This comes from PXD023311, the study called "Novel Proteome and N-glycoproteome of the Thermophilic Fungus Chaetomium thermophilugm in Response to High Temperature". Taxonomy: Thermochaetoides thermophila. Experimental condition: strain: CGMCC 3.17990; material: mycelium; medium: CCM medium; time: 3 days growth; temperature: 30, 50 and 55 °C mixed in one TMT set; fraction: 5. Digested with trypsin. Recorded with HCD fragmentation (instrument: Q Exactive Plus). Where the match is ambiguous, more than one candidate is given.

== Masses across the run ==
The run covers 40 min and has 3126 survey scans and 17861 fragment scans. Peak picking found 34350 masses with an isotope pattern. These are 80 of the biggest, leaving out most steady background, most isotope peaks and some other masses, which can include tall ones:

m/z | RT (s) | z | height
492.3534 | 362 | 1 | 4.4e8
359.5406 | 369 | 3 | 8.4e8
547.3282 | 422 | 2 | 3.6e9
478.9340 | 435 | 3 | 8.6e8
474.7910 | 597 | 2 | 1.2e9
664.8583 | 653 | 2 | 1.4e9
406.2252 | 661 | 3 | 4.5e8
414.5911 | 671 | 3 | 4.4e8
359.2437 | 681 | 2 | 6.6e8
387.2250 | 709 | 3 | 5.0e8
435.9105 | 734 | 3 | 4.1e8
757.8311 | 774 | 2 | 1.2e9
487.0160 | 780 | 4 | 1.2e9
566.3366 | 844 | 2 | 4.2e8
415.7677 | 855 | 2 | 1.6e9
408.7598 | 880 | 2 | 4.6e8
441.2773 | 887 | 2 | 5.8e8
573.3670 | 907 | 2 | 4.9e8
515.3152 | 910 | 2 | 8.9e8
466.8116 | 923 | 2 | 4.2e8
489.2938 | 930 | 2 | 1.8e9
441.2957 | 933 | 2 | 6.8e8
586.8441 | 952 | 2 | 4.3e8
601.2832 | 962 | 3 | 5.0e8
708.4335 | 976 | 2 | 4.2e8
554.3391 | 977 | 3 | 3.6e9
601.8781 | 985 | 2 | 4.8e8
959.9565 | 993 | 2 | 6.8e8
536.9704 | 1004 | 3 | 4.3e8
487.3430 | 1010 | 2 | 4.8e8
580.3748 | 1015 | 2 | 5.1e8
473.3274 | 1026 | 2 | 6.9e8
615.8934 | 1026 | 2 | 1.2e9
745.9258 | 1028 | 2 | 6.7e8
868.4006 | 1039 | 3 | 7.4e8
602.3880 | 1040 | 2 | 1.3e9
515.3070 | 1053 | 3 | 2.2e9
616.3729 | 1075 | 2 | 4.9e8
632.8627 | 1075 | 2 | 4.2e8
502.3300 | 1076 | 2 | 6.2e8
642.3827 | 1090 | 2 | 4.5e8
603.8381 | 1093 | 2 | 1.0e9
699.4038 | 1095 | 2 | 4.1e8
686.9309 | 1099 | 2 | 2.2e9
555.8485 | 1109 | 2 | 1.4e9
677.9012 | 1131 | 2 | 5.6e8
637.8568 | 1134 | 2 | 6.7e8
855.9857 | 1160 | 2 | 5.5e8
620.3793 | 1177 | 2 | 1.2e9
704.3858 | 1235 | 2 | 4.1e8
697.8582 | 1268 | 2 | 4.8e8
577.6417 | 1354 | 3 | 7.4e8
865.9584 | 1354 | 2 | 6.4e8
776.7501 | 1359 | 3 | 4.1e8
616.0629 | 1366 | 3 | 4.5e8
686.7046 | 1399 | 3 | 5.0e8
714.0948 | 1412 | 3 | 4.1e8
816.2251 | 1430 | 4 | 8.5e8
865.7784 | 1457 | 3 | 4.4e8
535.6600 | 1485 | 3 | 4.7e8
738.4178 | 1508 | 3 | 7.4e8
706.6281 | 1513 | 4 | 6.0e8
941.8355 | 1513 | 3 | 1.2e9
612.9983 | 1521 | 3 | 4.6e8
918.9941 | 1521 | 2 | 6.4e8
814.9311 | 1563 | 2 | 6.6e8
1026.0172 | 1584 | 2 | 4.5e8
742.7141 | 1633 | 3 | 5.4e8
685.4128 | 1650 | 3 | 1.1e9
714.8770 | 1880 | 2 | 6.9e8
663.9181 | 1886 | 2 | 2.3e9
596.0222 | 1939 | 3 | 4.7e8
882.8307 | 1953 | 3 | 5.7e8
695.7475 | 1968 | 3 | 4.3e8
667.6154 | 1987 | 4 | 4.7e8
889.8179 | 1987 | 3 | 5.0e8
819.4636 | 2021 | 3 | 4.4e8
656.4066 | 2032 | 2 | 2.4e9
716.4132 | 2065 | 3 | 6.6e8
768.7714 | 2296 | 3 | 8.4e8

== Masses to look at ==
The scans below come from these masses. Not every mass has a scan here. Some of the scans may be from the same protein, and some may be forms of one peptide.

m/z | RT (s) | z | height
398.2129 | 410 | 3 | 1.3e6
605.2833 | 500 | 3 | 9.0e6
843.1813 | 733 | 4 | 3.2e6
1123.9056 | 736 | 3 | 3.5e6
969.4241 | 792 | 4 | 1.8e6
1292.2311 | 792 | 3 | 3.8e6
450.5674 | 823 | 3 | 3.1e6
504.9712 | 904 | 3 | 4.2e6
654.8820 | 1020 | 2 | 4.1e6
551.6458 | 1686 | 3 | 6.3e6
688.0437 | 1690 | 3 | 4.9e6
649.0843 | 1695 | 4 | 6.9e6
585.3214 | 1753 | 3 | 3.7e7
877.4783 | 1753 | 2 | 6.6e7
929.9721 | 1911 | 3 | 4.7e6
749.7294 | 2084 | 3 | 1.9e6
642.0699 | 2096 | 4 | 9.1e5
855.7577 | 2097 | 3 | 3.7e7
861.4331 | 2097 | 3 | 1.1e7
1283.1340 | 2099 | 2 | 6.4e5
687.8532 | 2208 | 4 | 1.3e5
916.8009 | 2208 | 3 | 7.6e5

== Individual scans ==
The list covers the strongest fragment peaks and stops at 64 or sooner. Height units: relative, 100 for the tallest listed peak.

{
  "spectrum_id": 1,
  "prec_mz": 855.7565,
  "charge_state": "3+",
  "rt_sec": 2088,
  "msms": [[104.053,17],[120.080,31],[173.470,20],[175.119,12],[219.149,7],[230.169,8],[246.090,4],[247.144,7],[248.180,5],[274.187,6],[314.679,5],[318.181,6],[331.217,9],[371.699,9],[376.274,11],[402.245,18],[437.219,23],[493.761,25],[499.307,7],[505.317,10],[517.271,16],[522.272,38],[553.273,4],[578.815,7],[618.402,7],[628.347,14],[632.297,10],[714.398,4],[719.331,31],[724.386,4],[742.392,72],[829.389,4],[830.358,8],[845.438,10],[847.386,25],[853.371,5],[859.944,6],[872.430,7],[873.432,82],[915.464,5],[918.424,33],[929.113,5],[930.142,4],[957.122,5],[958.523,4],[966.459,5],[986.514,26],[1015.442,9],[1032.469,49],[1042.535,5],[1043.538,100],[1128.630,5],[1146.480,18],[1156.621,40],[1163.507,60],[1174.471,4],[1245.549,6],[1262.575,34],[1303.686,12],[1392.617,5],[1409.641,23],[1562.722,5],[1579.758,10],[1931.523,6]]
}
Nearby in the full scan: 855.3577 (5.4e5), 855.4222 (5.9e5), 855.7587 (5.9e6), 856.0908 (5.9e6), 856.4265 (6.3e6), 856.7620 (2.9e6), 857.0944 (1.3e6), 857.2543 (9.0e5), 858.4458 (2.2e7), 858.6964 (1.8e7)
Peak identities: y1 +R 175.12 | y2 +V 274.19 | y3 +Q 402.25 | y4 +D 517.27 | y5 +D 632.30 | y6 +S 719.33 | y7 +Q 847.39 | y8 +A 918.42 | y9 +N 1032.47 | y10 +M 1163.51 | y11 +V 1262.58 | y12 +F 1409.64 | y14 +GL 1579.76 | b1 +[TMT6plex]-T 331.22 | b3 +PA 499.31 | b4 +E 628.35 | b5 +N 742.39 | b6 +M 873.43 | b7 +I 986.51 | b8 +G 1043.54 | b9 +L 1156.62 | b10 +F 1303.69 | y7-NH3 830.36 | y9-NH3 1015.44 | y10-NH3 1146.48 | y11-NH3 1245.55 | y12-NH3 1392.62 | y14-NH3 1562.72 | b5-H2O 724.39 | a5 714.40 | a6 845.44 | a7 958.52 | a9 1128.63 | int FV-CO 219.15 | int NM 246.09 | int FV 247.14 | int GLF 318.18 | immonium M 104.05 | immonium F 120.08 | whole tag 230.17
Rank 1: [TMT6plex]-TPAENMIGLFVMNAQSDDQVR, probability 99%

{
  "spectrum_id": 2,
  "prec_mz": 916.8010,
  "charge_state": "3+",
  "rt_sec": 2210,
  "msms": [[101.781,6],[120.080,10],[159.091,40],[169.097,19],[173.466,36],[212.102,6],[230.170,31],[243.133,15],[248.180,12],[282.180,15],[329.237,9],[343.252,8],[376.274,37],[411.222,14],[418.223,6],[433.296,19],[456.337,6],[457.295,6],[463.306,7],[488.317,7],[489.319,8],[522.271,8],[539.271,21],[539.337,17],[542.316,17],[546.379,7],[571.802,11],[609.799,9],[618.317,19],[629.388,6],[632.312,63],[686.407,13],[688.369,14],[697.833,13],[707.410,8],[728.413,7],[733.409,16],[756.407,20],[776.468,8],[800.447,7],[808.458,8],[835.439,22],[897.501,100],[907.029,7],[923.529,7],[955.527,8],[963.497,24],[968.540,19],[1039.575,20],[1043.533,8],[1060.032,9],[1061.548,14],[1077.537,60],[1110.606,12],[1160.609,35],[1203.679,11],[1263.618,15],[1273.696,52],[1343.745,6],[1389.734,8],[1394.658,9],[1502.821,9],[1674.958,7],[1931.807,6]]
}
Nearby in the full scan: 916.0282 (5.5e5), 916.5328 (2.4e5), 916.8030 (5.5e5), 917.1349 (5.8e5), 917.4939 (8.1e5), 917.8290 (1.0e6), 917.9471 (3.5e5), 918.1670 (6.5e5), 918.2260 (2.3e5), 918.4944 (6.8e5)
Peak identities: y1 +K[TMT6plex] 376.27 | y2 +Y 539.34 | y3 +F 686.41 | y4 +N 800.45 | y5 +P 897.50 | y6 +A 968.54 | y7 +A 1039.58 | y8 +A 1110.61 | b4 688.37 | b5 +F 835.44 | b6 +Q 963.50 | b7 +N 1077.54 | b8 +W 1263.62 | b9 +M 1394.66 | immonium F 120.08 | immonium W 159.09 | whole tag 230.17
Rank 1: [TMT6plex]-TDELFQNWMMLAAAPNFYK[TMT6plex], probability 99%

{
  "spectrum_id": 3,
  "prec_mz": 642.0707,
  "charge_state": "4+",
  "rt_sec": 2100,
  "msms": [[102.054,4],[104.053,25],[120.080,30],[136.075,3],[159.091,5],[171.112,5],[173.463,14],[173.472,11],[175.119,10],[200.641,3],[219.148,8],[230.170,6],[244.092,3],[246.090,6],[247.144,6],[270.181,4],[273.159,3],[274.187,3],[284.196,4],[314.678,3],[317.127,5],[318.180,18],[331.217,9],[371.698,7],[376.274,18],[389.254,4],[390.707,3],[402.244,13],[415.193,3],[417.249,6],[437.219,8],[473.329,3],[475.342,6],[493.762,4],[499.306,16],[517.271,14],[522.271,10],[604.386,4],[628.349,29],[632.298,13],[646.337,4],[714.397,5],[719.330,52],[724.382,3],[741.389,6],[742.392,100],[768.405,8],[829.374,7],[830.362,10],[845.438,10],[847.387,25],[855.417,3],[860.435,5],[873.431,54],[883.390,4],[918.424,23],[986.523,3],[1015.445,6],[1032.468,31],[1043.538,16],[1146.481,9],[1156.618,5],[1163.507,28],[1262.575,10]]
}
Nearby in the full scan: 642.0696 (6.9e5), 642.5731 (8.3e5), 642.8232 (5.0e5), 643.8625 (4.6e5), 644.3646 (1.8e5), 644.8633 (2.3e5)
The same neutral mass as scan 1, in a different charge state and at about the same time. The peaks in common include scan 1's y4, y5, y6, y7, y8, y9, y10 and y11.
Peak identities: y1 +R 175.12 | y2 +V 274.19 | y3 +Q 402.24 | y4 +D 517.27 | y5 +D 632.30 | y6 +S 719.33 | y7 +Q 847.39 | y8 +A 918.42 | y9 +N 1032.47 | y10 +M 1163.51 | y11 +V 1262.58 | b1 +[TMT6plex]-T 331.22 | b3 +PA 499.31 | b4 +E 628.35 | b5 +N 742.39 | b6 +M 873.43 | b7 +I 986.52 | b8 +G 1043.54 | b9 +L 1156.62 | y7-H2O 829.37 | y7-NH3 830.36 | y7-H2O^2 415.19 | y9-NH3 1015.45 | y10-NH3 1146.48 | b5-H2O 724.38 | b6-H2O 855.42 | a5 714.40 | a6 845.44 | int IG 171.11 | int FV-CO 219.15 | int EN 244.09 | int NM 246.09 | int FV 247.14 | int IGL 284.20 | int MNA 317.13 | int GLF 318.18 | int GLFV 417.25 | immonium E 102.05 | immonium M 104.05 | immonium F 120.08 | whole tag 230.17
Rank 1: [TMT6plex]-TPAENMIGLFVMNAQSDDQVR, probability 99%

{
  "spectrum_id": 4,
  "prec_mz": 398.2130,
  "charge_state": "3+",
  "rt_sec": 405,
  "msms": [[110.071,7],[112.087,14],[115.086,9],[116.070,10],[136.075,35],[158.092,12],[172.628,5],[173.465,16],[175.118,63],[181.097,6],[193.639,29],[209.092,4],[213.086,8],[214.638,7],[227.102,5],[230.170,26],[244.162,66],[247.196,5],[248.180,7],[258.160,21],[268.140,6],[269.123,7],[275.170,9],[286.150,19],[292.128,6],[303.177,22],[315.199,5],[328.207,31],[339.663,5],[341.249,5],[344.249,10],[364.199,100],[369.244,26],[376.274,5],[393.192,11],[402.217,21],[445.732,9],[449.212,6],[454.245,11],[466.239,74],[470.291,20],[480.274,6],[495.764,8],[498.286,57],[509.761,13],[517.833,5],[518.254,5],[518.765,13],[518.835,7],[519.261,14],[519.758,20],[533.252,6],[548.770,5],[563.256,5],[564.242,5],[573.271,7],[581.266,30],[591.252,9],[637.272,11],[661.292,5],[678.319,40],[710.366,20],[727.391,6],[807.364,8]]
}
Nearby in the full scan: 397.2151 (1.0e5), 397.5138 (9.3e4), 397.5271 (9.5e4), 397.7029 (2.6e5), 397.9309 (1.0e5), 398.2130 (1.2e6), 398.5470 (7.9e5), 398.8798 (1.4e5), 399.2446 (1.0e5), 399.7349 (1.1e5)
Peak identities: y1 +R 175.12 | y2 +Q 303.18 | y3 +Y 466.24 | y4 +D 581.27 | y5 +P 678.32 | y5^2 339.66 | y6 +E 807.36 | b1^2 +[TMT6plex]-R 193.64 | b2^2 +E 258.16 | b4 +PD 727.39 | b4^2 364.20 | b5^2 +Y 445.73 | b6^2 +Q 509.76 | y1-NH3 158.09 | y2-NH3 286.15 | y3-NH3 449.21 | y4-H2O 563.26 | y4-NH3 564.24 | y5-NH3 661.29 | b2-NH3 498.29 | b4-NH3 710.37 | int EP-H2O 209.09 | int PD 213.09 | int EP 227.10 | int YQ 292.13 | immonium R-NH3 112.09 | immonium Y 136.08 | whole tag 230.17
Rank 1: [TMT6plex]-REPDYQR, probability 99%

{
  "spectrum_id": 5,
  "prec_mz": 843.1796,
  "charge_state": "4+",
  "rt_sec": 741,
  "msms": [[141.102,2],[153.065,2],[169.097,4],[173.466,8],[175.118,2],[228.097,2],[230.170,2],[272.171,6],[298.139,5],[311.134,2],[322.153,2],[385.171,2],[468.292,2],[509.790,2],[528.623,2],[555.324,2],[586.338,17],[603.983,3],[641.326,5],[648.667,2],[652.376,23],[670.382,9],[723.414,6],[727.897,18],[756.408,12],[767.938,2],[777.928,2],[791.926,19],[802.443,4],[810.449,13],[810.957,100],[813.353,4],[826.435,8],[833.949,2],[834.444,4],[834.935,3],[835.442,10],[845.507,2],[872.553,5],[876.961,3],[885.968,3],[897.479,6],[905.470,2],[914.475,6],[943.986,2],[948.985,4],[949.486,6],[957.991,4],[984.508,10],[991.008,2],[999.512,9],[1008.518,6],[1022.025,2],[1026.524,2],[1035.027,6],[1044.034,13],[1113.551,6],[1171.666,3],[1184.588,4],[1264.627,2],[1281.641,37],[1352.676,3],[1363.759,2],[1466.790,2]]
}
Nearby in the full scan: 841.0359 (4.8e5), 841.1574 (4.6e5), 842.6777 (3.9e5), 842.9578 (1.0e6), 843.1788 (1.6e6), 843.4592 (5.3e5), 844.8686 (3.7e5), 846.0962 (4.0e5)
Peak identities: y1 +R 175.12 | y2 +P 272.17 | y4 +PV 468.29 | y5 +S 555.32 | y6 +P 652.38 | y7 +A 723.41 | y8 +S 810.45 | y9 +S 897.48 | y10 +S 984.51 | y11 +E 1113.55 | y12 +A 1184.59 | y13 +P 1281.64 | y13^2 641.33 | y14 +A 1352.68 | b3 +[TMT6plex]-EEK[TMT6plex] 845.51 | b7 1171.67 | b7^2 586.34 | b9^2 +PA 670.38 | b10^2 +N[Deamidated] 727.90 | b11^2 +G 756.41 | b12^2 +A 791.93 | b13^2 +S 835.44 | b14^2 +T 885.97 | b15^2 +G 914.48 | b16^2 +S 957.99 | b17^2 +T 1008.52 | b18^2 +A 1044.03 | b13-H2O^2 826.44 | b14-H2O^2 876.96 | b15-H2O^2 905.47 | b16-H2O^2 948.99 | b16-NH3^2 949.49 | b17-H2O^2 999.51 | b18-H2O^2 1035.03 | int PA-CO 141.10 | int PA 169.10 | int PAE 298.14 | int PAES 385.17 | whole tag 230.17
Rank 1: [TMT6plex]-EEK[TMT6plex]PASAPAN[Deamidated]GASTGSTAPAESSSAPSPVPR via the M+2 peak, probability 90%

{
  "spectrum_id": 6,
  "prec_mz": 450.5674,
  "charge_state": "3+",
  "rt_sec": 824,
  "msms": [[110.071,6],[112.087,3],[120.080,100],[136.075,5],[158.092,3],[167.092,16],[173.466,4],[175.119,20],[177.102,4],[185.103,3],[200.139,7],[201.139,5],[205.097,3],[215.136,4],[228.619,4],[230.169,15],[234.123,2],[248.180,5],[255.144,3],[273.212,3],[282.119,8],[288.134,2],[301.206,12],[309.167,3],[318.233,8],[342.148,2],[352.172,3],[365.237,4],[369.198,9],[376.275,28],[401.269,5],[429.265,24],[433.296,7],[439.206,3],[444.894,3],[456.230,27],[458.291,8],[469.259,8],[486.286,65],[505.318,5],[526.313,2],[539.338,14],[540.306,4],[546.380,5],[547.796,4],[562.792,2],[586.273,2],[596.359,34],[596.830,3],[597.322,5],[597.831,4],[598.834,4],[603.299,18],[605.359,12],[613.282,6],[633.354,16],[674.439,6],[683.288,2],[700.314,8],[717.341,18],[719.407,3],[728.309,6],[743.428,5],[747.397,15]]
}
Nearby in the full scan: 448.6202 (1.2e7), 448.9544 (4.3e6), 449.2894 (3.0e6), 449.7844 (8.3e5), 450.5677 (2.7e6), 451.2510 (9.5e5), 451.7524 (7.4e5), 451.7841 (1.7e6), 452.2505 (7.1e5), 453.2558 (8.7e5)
Peak identities: y1 +R 175.12 | y2 +H[Carbamidomethyl] 369.20 | y2^2 185.10 | y3 +S 456.23 | y3^2 228.62 | y4 +F 603.30 | y5 +N 717.34 | b1 +[TMT6plex]-A 301.21 | b2 +Q 429.27 | b3 +G 486.29 | b4 +F 633.35 | b5 +N 747.40 | y1-NH3 158.09 | y2-NH3 352.17 | y3-NH3 439.21 | y4-NH3 586.27 | y5-NH3 700.31 | b3-NH3 469.26 | a1 273.21 | a2 401.27 | a3 458.29 | a4 605.36 | a5 719.41 | parent-NH3^3 444.89 | int GF-CO 177.10 | int GF 205.10 | int SH[Carbamidomethyl] 282.12 | immonium H 110.07 | immonium R-NH3 112.09 | immonium F 120.08 | whole tag 230.17
Rank 1: [TMT6plex]-AQGFNFSH[Carbamidomethyl]R, probability 90%

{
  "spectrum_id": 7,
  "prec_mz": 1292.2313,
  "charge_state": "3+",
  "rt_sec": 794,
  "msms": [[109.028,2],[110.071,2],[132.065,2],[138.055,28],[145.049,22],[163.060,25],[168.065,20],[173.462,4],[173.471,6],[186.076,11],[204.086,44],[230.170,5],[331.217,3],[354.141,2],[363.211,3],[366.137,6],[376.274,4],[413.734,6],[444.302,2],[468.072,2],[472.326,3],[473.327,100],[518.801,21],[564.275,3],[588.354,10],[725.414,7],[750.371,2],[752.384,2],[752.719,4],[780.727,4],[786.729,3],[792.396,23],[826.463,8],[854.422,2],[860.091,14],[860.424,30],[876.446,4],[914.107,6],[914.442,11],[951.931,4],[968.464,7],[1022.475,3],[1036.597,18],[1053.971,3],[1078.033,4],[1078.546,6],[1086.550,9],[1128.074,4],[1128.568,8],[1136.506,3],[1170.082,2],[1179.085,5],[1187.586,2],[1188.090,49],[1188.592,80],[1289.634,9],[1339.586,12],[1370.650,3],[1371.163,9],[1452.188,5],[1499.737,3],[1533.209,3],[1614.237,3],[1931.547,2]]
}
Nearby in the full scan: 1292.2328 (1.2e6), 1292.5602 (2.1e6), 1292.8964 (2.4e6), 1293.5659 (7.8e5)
Peak identities: y1 +K[TMT6plex] 376.27 | y2 +P 473.33 | y3 +D 588.35 | y4 +H 725.41 | y4^2 363.21 | y5 +T 826.46 | y5^2 413.73 | y7 +PI 1036.60 | y7^2 518.80 | y11 1499.74 | y11^2 750.37 | b1 +[TMT6plex]-T 331.22 | b2 +I 444.30 | b8 1136.51 | ox HexNAc fragment 138.06 | ox HexNAc-2H2O 168.07 | ox HexNAc-H2O 186.08 | ox HexNAc 204.09 | ox HexHexNAc 366.14 | Y1^3 792.40 | Y2^3 860.09 | Y3^3 914.11 | Y0^2 1086.55 | Y1^2 1188.09 | Y2^2 1289.63 | Y3^2 1370.65 | int THD 354.14 | int PITHD 564.28 | immonium H 110.07 | whole tag 230.17 | Y2^3+i 860.42 | Y3^3+i 914.44 | Y1^2+i 1188.59 | Y3^2+i 1371.16
Rank 1: [TMT6plex]-TIN[Glycan:HexNAc2Hex8]DSTC[Carbamidomethyl]DPITHDPK[TMT6plex], probability 90%

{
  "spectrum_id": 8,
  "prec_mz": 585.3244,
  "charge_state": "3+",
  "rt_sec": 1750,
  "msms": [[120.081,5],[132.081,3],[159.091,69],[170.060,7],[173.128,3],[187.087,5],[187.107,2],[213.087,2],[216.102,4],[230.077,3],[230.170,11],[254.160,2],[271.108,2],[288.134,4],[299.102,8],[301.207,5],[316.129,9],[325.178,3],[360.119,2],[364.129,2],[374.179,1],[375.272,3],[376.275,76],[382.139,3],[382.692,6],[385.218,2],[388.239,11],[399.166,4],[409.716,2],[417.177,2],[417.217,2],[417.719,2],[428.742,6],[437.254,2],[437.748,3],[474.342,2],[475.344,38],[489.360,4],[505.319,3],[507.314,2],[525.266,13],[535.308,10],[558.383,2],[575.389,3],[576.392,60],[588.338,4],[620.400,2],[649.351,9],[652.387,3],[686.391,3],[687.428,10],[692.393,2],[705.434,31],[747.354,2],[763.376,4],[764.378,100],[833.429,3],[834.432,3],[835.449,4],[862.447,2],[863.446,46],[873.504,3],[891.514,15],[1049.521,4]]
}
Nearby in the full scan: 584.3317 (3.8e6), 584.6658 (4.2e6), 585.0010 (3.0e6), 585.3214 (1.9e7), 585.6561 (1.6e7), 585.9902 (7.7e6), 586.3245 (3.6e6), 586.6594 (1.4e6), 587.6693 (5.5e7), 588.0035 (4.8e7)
Peak identities: y1 +K[TMT6plex] 376.28 | y2 +V 475.34 | y3 +T 576.39 | y4 +E 705.43 | y5 +W 891.51 | b1 +[TMT6plex]-A 301.21 | b2 +S 388.24 | b3 +F 535.31 | b4 +N 649.35 | b5 +D 764.38 | b6 +V 863.45 | b7 +W 1049.52 | y3-H2O 558.38 | y4-H2O 687.43 | y5-H2O 873.50 | y5-H2O^2 437.25 | y5-NH3^2 437.75 | b5-NH3 747.35 | a3 507.31 | a6 835.45 | int ND 230.08 | int WE-CO 288.13 | int WE 316.13 | int WET-H2O 399.17 | int WET 417.18 | immonium F 120.08 | immonium W 159.09 | whole tag 230.17
Rank 1: [TMT6plex]-ASFNDVWETVK[TMT6plex], probability 90%

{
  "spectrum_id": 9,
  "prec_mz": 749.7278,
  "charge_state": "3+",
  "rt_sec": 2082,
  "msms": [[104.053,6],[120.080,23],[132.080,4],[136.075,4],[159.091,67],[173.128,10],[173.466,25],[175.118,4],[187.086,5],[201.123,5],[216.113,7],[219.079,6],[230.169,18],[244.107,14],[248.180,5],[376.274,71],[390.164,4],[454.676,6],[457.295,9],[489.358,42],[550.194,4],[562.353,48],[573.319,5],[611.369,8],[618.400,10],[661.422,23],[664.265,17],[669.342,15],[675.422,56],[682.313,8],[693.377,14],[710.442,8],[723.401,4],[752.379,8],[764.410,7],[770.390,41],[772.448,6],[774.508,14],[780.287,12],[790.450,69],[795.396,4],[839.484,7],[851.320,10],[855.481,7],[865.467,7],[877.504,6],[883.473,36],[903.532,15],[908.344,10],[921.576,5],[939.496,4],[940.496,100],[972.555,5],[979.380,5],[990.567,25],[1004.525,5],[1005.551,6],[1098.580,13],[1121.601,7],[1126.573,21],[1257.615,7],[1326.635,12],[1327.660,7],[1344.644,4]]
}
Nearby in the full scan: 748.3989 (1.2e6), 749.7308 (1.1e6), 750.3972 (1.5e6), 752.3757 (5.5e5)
Peak identities: y1 +K[TMT6plex] 376.27 | y2 +L 489.36 | y3 +E 618.40 | y4 +G 675.42 | y5 +D 790.45 | y6 +I 903.53 | y7 +S 990.57 | y8 +M 1121.60 | b3 +[TMT6plex]-YFE 669.34 | b4 +T 770.39 | b5 +I 883.47 | b6 +G 940.50 | b7 +W 1126.57 | b8 +M 1257.62 | b9 +S 1344.64 | y7-H2O 972.56 | b4-H2O 752.38 | b5-H2O 865.47 | b9-H2O 1326.64 | a5 855.48 | a7 1098.58 | int SI-CO 173.13 | int SI 201.12 | int GW-CO 216.11 | int MS 219.08 | int GW 244.11 | immonium M 104.05 | immonium F 120.08 | immonium Y 136.08 | immonium W 159.09 | whole tag 230.17
Rank 1: [TMT6plex]-YFETIGWMSIDGELK[TMT6plex], probability 99%

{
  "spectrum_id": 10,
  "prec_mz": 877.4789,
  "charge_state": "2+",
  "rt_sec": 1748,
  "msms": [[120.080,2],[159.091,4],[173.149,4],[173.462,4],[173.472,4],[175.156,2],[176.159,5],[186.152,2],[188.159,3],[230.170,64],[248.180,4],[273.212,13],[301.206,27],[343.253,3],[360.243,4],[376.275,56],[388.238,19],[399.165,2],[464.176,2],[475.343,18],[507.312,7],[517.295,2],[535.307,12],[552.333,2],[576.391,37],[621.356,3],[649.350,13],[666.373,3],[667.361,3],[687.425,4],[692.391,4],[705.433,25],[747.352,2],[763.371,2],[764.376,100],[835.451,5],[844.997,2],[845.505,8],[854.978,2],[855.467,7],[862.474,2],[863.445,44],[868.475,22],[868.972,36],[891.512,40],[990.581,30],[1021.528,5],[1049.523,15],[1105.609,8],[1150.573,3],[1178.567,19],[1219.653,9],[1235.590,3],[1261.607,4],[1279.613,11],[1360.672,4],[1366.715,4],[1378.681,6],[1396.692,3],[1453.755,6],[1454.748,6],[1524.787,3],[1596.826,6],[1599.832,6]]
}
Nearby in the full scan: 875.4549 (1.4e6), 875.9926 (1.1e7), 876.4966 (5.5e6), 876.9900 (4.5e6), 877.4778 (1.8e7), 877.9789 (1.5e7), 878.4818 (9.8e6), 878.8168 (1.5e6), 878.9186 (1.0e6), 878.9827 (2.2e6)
Same neutral mass as scan 8, in a different charge state and at about the same time. Shared peaks include scan 8's b5, b6, b7, y1, y2, y3, y4 and y5.
Peak identities: y1 +K[TMT6plex] 376.28 | y2 +V 475.34 | y3 +T 576.39 | y4 +E 705.43 | y5 +W 891.51 | y6 +V 990.58 | y7 +D 1105.61 | y8 +N 1219.65 | y9 +F 1366.72 | y10 +S 1453.76 | b1 +[TMT6plex]-A 301.21 | b2 +S 388.24 | b3 +F 535.31 | b4 +N 649.35 | b5 +D 764.38 | b6 +V 863.45 | b7 +W 1049.52 | b8 +E 1178.57 | b9 +T 1279.61 | b10 +V 1378.68 | y4-H2O 687.43 | b3-H2O 517.30 | b5-NH3 747.35 | b9-H2O 1261.61 | b10-H2O 1360.67 | a1 273.21 | a2 360.24 | a3 507.31 | a4 621.36 | a6 835.45 | a7 1021.53 | a8 1150.57 | parent-H2O^2 868.48 | parent-NH3^2 868.97 | int SFND 464.18 | immonium F 120.08 | immonium W 159.09 | whole tag 230.17 | y10+i 1454.75
Rank 1: [TMT6plex]-ASFNDVWETVK[TMT6plex], probability 99%

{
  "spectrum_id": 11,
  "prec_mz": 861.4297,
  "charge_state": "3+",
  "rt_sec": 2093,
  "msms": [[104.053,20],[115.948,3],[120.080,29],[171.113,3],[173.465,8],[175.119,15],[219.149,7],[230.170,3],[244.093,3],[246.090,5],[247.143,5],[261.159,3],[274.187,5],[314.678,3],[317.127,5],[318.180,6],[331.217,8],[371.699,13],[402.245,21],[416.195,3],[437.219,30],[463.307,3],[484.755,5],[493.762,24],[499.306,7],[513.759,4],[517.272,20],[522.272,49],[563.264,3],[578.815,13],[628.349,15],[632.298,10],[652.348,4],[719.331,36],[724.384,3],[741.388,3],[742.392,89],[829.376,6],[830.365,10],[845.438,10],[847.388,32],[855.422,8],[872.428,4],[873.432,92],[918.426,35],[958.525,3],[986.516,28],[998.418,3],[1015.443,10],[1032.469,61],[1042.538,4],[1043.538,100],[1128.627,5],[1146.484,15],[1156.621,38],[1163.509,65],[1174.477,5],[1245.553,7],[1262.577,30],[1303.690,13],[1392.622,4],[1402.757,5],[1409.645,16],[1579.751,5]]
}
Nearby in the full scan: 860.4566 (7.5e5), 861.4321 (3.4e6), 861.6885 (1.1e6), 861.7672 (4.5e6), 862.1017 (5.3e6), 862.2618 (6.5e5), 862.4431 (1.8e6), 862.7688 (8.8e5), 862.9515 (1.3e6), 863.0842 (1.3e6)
Peak identities: y1 +R 175.12 | y2 +V 274.19 | y3 +Q 402.25 | y4 +D 517.27 | y5 +D 632.30 | y6 +S 719.33 | y7 +Q 847.39 | y8 +A 918.43 | y9 +N 1032.47 | b1 +[TMT6plex]-T 331.22 | b3 +PA 499.31 | b4 +E 628.35 | b5 +N 742.39 | b6 +M 873.43 | b7 +I 986.52 | b8 +G 1043.54 | b9 +L 1156.62 | b10 +F 1303.69 | b11 +V 1402.76 | y7-H2O 829.38 | y7-NH3 830.37 | y9-NH3 1015.44 | b5-H2O 724.38 | a6 845.44 | a7 958.53 | a9 1128.63 | parent-NH3^3 855.42 | int IG 171.11 | int FV-CO 219.15 | int EN 244.09 | int NM 246.09 | int FV 247.14 | int LF 261.16 | int GLF 318.18 | int NMIG 416.20 | immonium M 104.05 | immonium F 120.08 | whole tag 230.17
Rank 1: [TMT6plex]-TPAENMIGLFVM[Oxidation]NAQSDDQVR via the M+1 peak, probability 90%

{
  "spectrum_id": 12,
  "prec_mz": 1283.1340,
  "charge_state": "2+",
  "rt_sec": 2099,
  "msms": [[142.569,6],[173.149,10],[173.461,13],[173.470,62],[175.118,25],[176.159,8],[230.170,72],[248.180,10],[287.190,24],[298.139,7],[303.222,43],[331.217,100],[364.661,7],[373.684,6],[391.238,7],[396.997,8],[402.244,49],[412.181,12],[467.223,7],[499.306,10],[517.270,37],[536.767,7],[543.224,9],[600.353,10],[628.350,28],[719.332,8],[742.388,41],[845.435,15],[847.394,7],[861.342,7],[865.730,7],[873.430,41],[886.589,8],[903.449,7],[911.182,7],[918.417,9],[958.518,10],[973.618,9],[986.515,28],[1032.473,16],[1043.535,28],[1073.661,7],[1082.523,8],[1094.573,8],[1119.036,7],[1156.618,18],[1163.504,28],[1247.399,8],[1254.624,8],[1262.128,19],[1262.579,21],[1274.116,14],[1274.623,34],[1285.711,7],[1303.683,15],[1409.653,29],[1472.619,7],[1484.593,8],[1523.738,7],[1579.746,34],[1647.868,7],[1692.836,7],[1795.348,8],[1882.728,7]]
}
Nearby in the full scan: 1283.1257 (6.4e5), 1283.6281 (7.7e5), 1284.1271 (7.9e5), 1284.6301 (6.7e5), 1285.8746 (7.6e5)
Same neutral mass as scan 3, at another charge and at about the same time. Recurring here: that scan's y3, y4, y6, y7, y8, y9, y10 and y11.
Peak identities: y1 +R 175.12 | y3 +QV 402.24 | y4 +D 517.27 | y6 +SD 719.33 | y7 +Q 847.39 | y8 +A 918.42 | y9 +N 1032.47 | y10 +M 1163.50 | y11 +V 1262.58 | y12 +F 1409.65 | y14 +GL 1579.75 | y15 +I 1692.84 | b1 +[TMT6plex]-T 331.22 | b3 +PA 499.31 | b4 +E 628.35 | b5 +N 742.39 | b6 +M 873.43 | b7 +I 986.52 | b8 +G 1043.54 | b9 +L 1156.62 | b10 +F 1303.68 | y16-H2O^2 903.45 | a1 303.22 | a4 600.35 | a6 845.44 | a7 958.52 | parent-H2O^2 1274.12 | parent-NH3^2 1274.62 | int PAE 298.14 | int PAEN 412.18 | int PAENM 543.22 | whole tag 230.17
Rank 1: [TMT6plex]-TPAENMIGLFVMNAQSDDQVR, probability 99%

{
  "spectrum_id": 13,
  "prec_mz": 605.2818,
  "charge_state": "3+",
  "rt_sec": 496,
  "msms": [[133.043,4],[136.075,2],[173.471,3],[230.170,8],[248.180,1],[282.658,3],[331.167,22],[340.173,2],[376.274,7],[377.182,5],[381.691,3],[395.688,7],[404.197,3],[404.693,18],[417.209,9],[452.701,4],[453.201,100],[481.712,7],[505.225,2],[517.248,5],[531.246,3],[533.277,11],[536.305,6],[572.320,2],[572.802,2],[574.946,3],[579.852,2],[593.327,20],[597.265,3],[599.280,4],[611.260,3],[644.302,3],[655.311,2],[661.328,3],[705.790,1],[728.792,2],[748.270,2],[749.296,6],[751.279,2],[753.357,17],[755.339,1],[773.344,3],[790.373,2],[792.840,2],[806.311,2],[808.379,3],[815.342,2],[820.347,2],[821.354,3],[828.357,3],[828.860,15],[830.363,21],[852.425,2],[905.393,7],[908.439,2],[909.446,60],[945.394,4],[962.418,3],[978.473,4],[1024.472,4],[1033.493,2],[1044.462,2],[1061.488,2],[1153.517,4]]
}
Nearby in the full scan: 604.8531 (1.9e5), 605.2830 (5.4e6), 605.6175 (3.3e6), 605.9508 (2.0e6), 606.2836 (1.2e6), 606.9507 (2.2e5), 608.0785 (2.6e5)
Peak identities: y1 +K[TMT6plex] 376.27 | y2 +C[Carbamidomethyl] 536.31 | y3 +G 593.33 | y4 +C[Carbamidomethyl] 753.36 | y4^2 377.18 | y5 +V 852.43 | y6 +G 909.45 | y7 +N[Deamidated] 1024.47 | y8 +E 1153.52 | b3 +[TMT6plex]-RC[Carbamidomethyl]D 661.33 | b3^2 331.17 | b4 +E 790.37 | b4^2 395.69 | b5 +N[Deamidated] 905.39 | b5^2 453.20 | b6 +G 962.42 | b6^2 481.71 | b7 +V 1061.49 | b7^2 531.25 | b8^2 +C[Carbamidomethyl] 611.26 | y10-H2O^2 705.79 | b3-NH3 644.30 | b4-NH3 773.34 | b6-NH3 945.39 | b7-NH3 1044.46 | a7 1033.49 | parent-H2O^3 599.28 | immonium C(cam) 133.04 | whole tag 230.17
Rank 1: [TMT6plex]-RC[Carbamidomethyl]DEN[Deamidated]GVC[Carbamidomethyl]GC[Carbamidomethyl]K[TMT6plex], probability 99%

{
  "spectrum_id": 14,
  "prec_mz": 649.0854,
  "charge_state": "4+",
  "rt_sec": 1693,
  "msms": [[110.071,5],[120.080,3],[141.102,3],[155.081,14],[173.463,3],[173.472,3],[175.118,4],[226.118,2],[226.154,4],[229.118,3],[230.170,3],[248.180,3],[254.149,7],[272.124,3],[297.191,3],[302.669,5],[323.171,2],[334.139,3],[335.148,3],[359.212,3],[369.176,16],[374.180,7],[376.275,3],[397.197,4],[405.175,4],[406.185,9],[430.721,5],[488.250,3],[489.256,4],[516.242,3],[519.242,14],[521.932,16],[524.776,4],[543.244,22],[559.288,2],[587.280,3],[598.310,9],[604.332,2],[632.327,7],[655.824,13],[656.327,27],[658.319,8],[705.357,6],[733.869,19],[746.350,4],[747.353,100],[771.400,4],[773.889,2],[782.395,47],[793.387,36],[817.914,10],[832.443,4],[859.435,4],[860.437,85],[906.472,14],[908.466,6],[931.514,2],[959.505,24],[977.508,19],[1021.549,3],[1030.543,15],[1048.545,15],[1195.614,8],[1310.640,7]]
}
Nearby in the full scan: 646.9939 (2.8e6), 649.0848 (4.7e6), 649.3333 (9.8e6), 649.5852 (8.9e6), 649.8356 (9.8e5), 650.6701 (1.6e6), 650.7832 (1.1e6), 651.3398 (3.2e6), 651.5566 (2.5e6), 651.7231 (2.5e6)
Peak identities: y1 +R 175.12 | y2 +C[Carbamidomethyl] 335.15 | y3 +A 406.19 | y4 +H 543.24 | y4^2 272.12 | y5 +L 656.33 | y6 +H 793.39 | y6^2 397.20 | y7 +I 906.47 | y8 +A 977.51 | y8^2 489.26 | y9 +A 1048.55 | y9^2 524.78 | y10 +F 1195.61 | y10^2 598.31 | y11 +D 1310.64 | y11^2 655.82 | y12^2 +V 705.36 | y13^2 +G 733.87 | y14^2 +P 782.40 | y14^3 521.93 | y15^2 +A 817.91 | b1 +[TMT6plex]-E 359.21 | b2 +C[Carbamidomethyl] 519.24 | b3 +I 632.33 | b4 +D 747.35 | b5 +L 860.44 | b6 +V 959.51 | b7 +A 1030.54 | a3 604.33 | a5 832.44 | a6 931.51 | int PG 155.08 | int APG 226.12 | int ID 229.12 | int PGV 254.15 | int DFA 334.14 | int PGVD 369.18 | int DFAA 405.18 | int PGVDF 516.24 | int PGVDFA 587.28 | immonium H 110.07 | immonium F 120.08 | whole tag 230.17
Rank 1: [TMT6plex]-EC[Carbamidomethyl]IDLVAPGVDFAAIHLHAC[Carbamidomethyl]R, probability 99%

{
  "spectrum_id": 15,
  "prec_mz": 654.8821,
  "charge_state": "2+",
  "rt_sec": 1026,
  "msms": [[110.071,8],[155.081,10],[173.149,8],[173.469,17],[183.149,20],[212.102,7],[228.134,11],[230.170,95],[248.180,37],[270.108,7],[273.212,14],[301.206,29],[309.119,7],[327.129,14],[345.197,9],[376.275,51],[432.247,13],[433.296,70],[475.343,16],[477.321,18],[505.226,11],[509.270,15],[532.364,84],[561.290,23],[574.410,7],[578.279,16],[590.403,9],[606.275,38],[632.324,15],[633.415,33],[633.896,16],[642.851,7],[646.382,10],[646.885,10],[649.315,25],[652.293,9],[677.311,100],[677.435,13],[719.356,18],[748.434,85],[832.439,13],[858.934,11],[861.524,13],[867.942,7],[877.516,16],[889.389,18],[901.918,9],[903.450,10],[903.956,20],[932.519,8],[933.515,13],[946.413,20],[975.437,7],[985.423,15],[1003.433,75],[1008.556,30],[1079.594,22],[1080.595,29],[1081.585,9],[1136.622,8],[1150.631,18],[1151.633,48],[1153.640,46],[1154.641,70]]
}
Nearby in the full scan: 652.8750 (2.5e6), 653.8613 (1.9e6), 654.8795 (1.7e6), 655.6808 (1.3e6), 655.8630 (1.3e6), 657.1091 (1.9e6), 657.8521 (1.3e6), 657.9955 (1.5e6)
Peak identities: y1 +K[TMT6plex] 376.28 | y2 +T 477.32 | y3 +L 590.40 | y4 +S 677.44 | y6 +EA 877.52 | y7 +M 1008.56 | b1 +[TMT6plex]-A 301.21 | b2 +M 432.25 | b3 +E 561.29 | b4 +A 632.32 | b5 +S 719.36 | b6 +L 832.44 | a1 273.21 | whole tag 230.17
Rank 1: [TMT6plex]-AMEASLTK[TMT6plex], probability 99%

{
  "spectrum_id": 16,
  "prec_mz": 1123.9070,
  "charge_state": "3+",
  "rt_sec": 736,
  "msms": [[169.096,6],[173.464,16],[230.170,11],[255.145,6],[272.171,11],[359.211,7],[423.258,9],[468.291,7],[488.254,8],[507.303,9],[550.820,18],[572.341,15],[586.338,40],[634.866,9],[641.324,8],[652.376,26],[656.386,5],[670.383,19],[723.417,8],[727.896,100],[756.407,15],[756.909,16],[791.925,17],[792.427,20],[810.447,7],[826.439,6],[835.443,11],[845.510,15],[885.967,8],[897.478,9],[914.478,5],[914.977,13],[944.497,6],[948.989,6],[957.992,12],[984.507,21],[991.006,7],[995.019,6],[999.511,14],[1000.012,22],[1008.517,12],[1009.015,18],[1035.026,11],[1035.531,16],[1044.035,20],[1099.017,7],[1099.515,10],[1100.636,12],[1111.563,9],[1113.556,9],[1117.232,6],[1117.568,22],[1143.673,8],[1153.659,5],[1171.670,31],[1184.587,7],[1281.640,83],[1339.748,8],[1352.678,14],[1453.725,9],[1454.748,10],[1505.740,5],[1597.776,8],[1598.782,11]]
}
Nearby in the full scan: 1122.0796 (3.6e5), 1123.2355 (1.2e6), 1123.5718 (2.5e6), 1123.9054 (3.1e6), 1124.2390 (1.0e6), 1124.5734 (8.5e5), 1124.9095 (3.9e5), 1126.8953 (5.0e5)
Peak identities: y2 +PR 272.17 | y4 +PV 468.29 | y6 +PS 652.38 | y7 +A 723.42 | y8 +S 810.45 | y9 +S 897.48 | y10 +S 984.51 | y11 +E 1113.56 | y12 +A 1184.59 | y13 +P 1281.64 | y13^2 641.32 | y14 +A 1352.68 | y15 +T 1453.73 | y17 +GS 1597.78 | y24^2 1099.02 | b1 +[TMT6plex]-E 359.21 | b2 +E 488.25 | b3 +K[TMT6plex] 845.51 | b3^2 423.26 | b5^2 +PA 507.30 | b6 +S 1100.64 | b6^2 550.82 | b7 +A 1171.67 | b7^2 586.34 | b8^2 +P 634.87 | b9 +A 1339.75 | b9^2 670.38 | b10^2 +N[Deamidated] 727.90 | b11^2 +G 756.41 | b12^2 +A 791.93 | b13^2 +S 835.44 | b14^2 +T 885.97 | b15^2 +G 914.48 | b16^2 +S 957.99 | b17^2 +T 1008.52 | b18^2 +A 1044.04 | y2-NH3 255.15 | y8-H2O 792.43 | b7-H2O 1153.66 | b13-H2O^2 826.44 | b16-H2O^2 948.99 | b17-H2O^2 999.51 | b18-H2O^2 1035.03 | a7 1143.67 | parent-H2O^3 1117.23 | parent-NH3^3 1117.57 | int PA 169.10 | whole tag 230.17 | b11^2+i 756.91 | b15^2+i 914.98 | b17-H2O^2+i 1000.01 | b17^2+i 1009.02 | b18-H2O^2+i 1035.53 | y24^2+i 1099.52 | y17+i 1598.78
Rank 1: [TMT6plex]-EEK[TMT6plex]PASAPAN[Deamidated]GASTGSTAPAESSSAPSPVPR via the M+2 peak, probability 90%

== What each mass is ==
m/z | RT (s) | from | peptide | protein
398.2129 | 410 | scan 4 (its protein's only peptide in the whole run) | [TMT6plex]-REPDYQR | Transcription factor MST12 (G0S5F5) (rests on one peptide)
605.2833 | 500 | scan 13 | [TMT6plex]-RC[Carbamidomethyl]DEN[Deamidated]GVC[Carbamidomethyl]GC[Carbamidomethyl]K[TMT6plex] | Ser/thr protein phosphatase family-like protein (G0RZY9)
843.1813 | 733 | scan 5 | [TMT6plex]-EEK[TMT6plex]PASAPAN[Deamidated]GASTGSTAPAESSSAPSPVPR via the M+2 peak | DUF2433 domain-containing protein (G0S8V0)
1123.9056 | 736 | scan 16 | [TMT6plex]-EEK[TMT6plex]PASAPAN[Deamidated]GASTGSTAPAESSSAPSPVPR via the M+2 peak | DUF2433 domain-containing protein (G0S8V0)
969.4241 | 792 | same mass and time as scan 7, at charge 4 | [TMT6plex]-TIN[Glycan:HexNAc2Hex8]DSTC[Carbamidomethyl]DPITHDPK[TMT6plex] | CDC50
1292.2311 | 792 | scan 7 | [TMT6plex]-TIN[Glycan:HexNAc2Hex8]DSTC[Carbamidomethyl]DPITHDPK[TMT6plex] | CDC50
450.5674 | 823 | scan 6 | [TMT6plex]-AQGFNFSH[Carbamidomethyl]R | DUF2433 domain-containing protein (G0S8V0)
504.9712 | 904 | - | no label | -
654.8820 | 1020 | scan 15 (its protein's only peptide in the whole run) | [TMT6plex]-AMEASLTK[TMT6plex] | Serine/threonine-protein kinase MEC1 (G0S1R8) (rests on one peptide)
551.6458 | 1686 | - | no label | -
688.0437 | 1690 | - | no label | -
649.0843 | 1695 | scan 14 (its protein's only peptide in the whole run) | [TMT6plex]-EC[Carbamidomethyl]IDLVAPGVDFAAIHLHAC[Carbamidomethyl]R | Xaa-Pro aminopeptidase (G0S5L9) (rests on one peptide)
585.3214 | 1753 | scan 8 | [TMT6plex]-ASFNDVWETVK[TMT6plex] | DUF2433 domain-containing protein (G0S8V0)
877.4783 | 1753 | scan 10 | [TMT6plex]-ASFNDVWETVK[TMT6plex] | DUF2433 domain-containing protein (G0S8V0)
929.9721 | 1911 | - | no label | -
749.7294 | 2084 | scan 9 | [TMT6plex]-YFETIGWMSIDGELK[TMT6plex] | Ser/thr protein phosphatase family-like protein (G0RZY9)
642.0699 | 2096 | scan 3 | [TMT6plex]-TPAENMIGLFVMNAQSDDQVR | DUF2433 domain-containing protein (G0S8V0)
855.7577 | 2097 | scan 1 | [TMT6plex]-TPAENMIGLFVMNAQSDDQVR | DUF2433 domain-containing protein (G0S8V0)
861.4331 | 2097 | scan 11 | [TMT6plex]-TPAENMIGLFVM[Oxidation]NAQSDDQVR via the M+1 peak | DUF2433 domain-containing protein (G0S8V0)
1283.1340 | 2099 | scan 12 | [TMT6plex]-TPAENMIGLFVMNAQSDDQVR | DUF2433 domain-containing protein (G0S8V0)
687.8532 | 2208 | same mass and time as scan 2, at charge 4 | [TMT6plex]-TDELFQNWMMLAAAPNFYK[TMT6plex] | CDC50
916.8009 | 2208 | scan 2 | [TMT6plex]-TDELFQNWMMLAAAPNFYK[TMT6plex] | CDC50

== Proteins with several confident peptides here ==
- Scans 1, 3, 5, 6, 8, 10, 11, 12 and 16: 4 peptides of DUF2433 domain-containing protein (CTHT_0043510, G0S8V0, Chaetomium thermophilum). These scans cover residues 405-415, 503-511 and 603-654 of its 803 residues.
- Scans 2 and 7: 2 peptides of Phospholipid-transporting ATPase accessory subunit CDC50 (CDC50, G0SDN0, Chaetomium thermophilum). These scans cover residues 187-201 and 291-309 of its 407 residues.
- Scans 9 and 13: 2 peptides of Ser/thr protein phosphatase family-like protein (CTHT_0008110, G0RZY9, Chaetomium thermophilum). These scans cover residues 287-301 and 612-622 of its 622 residues.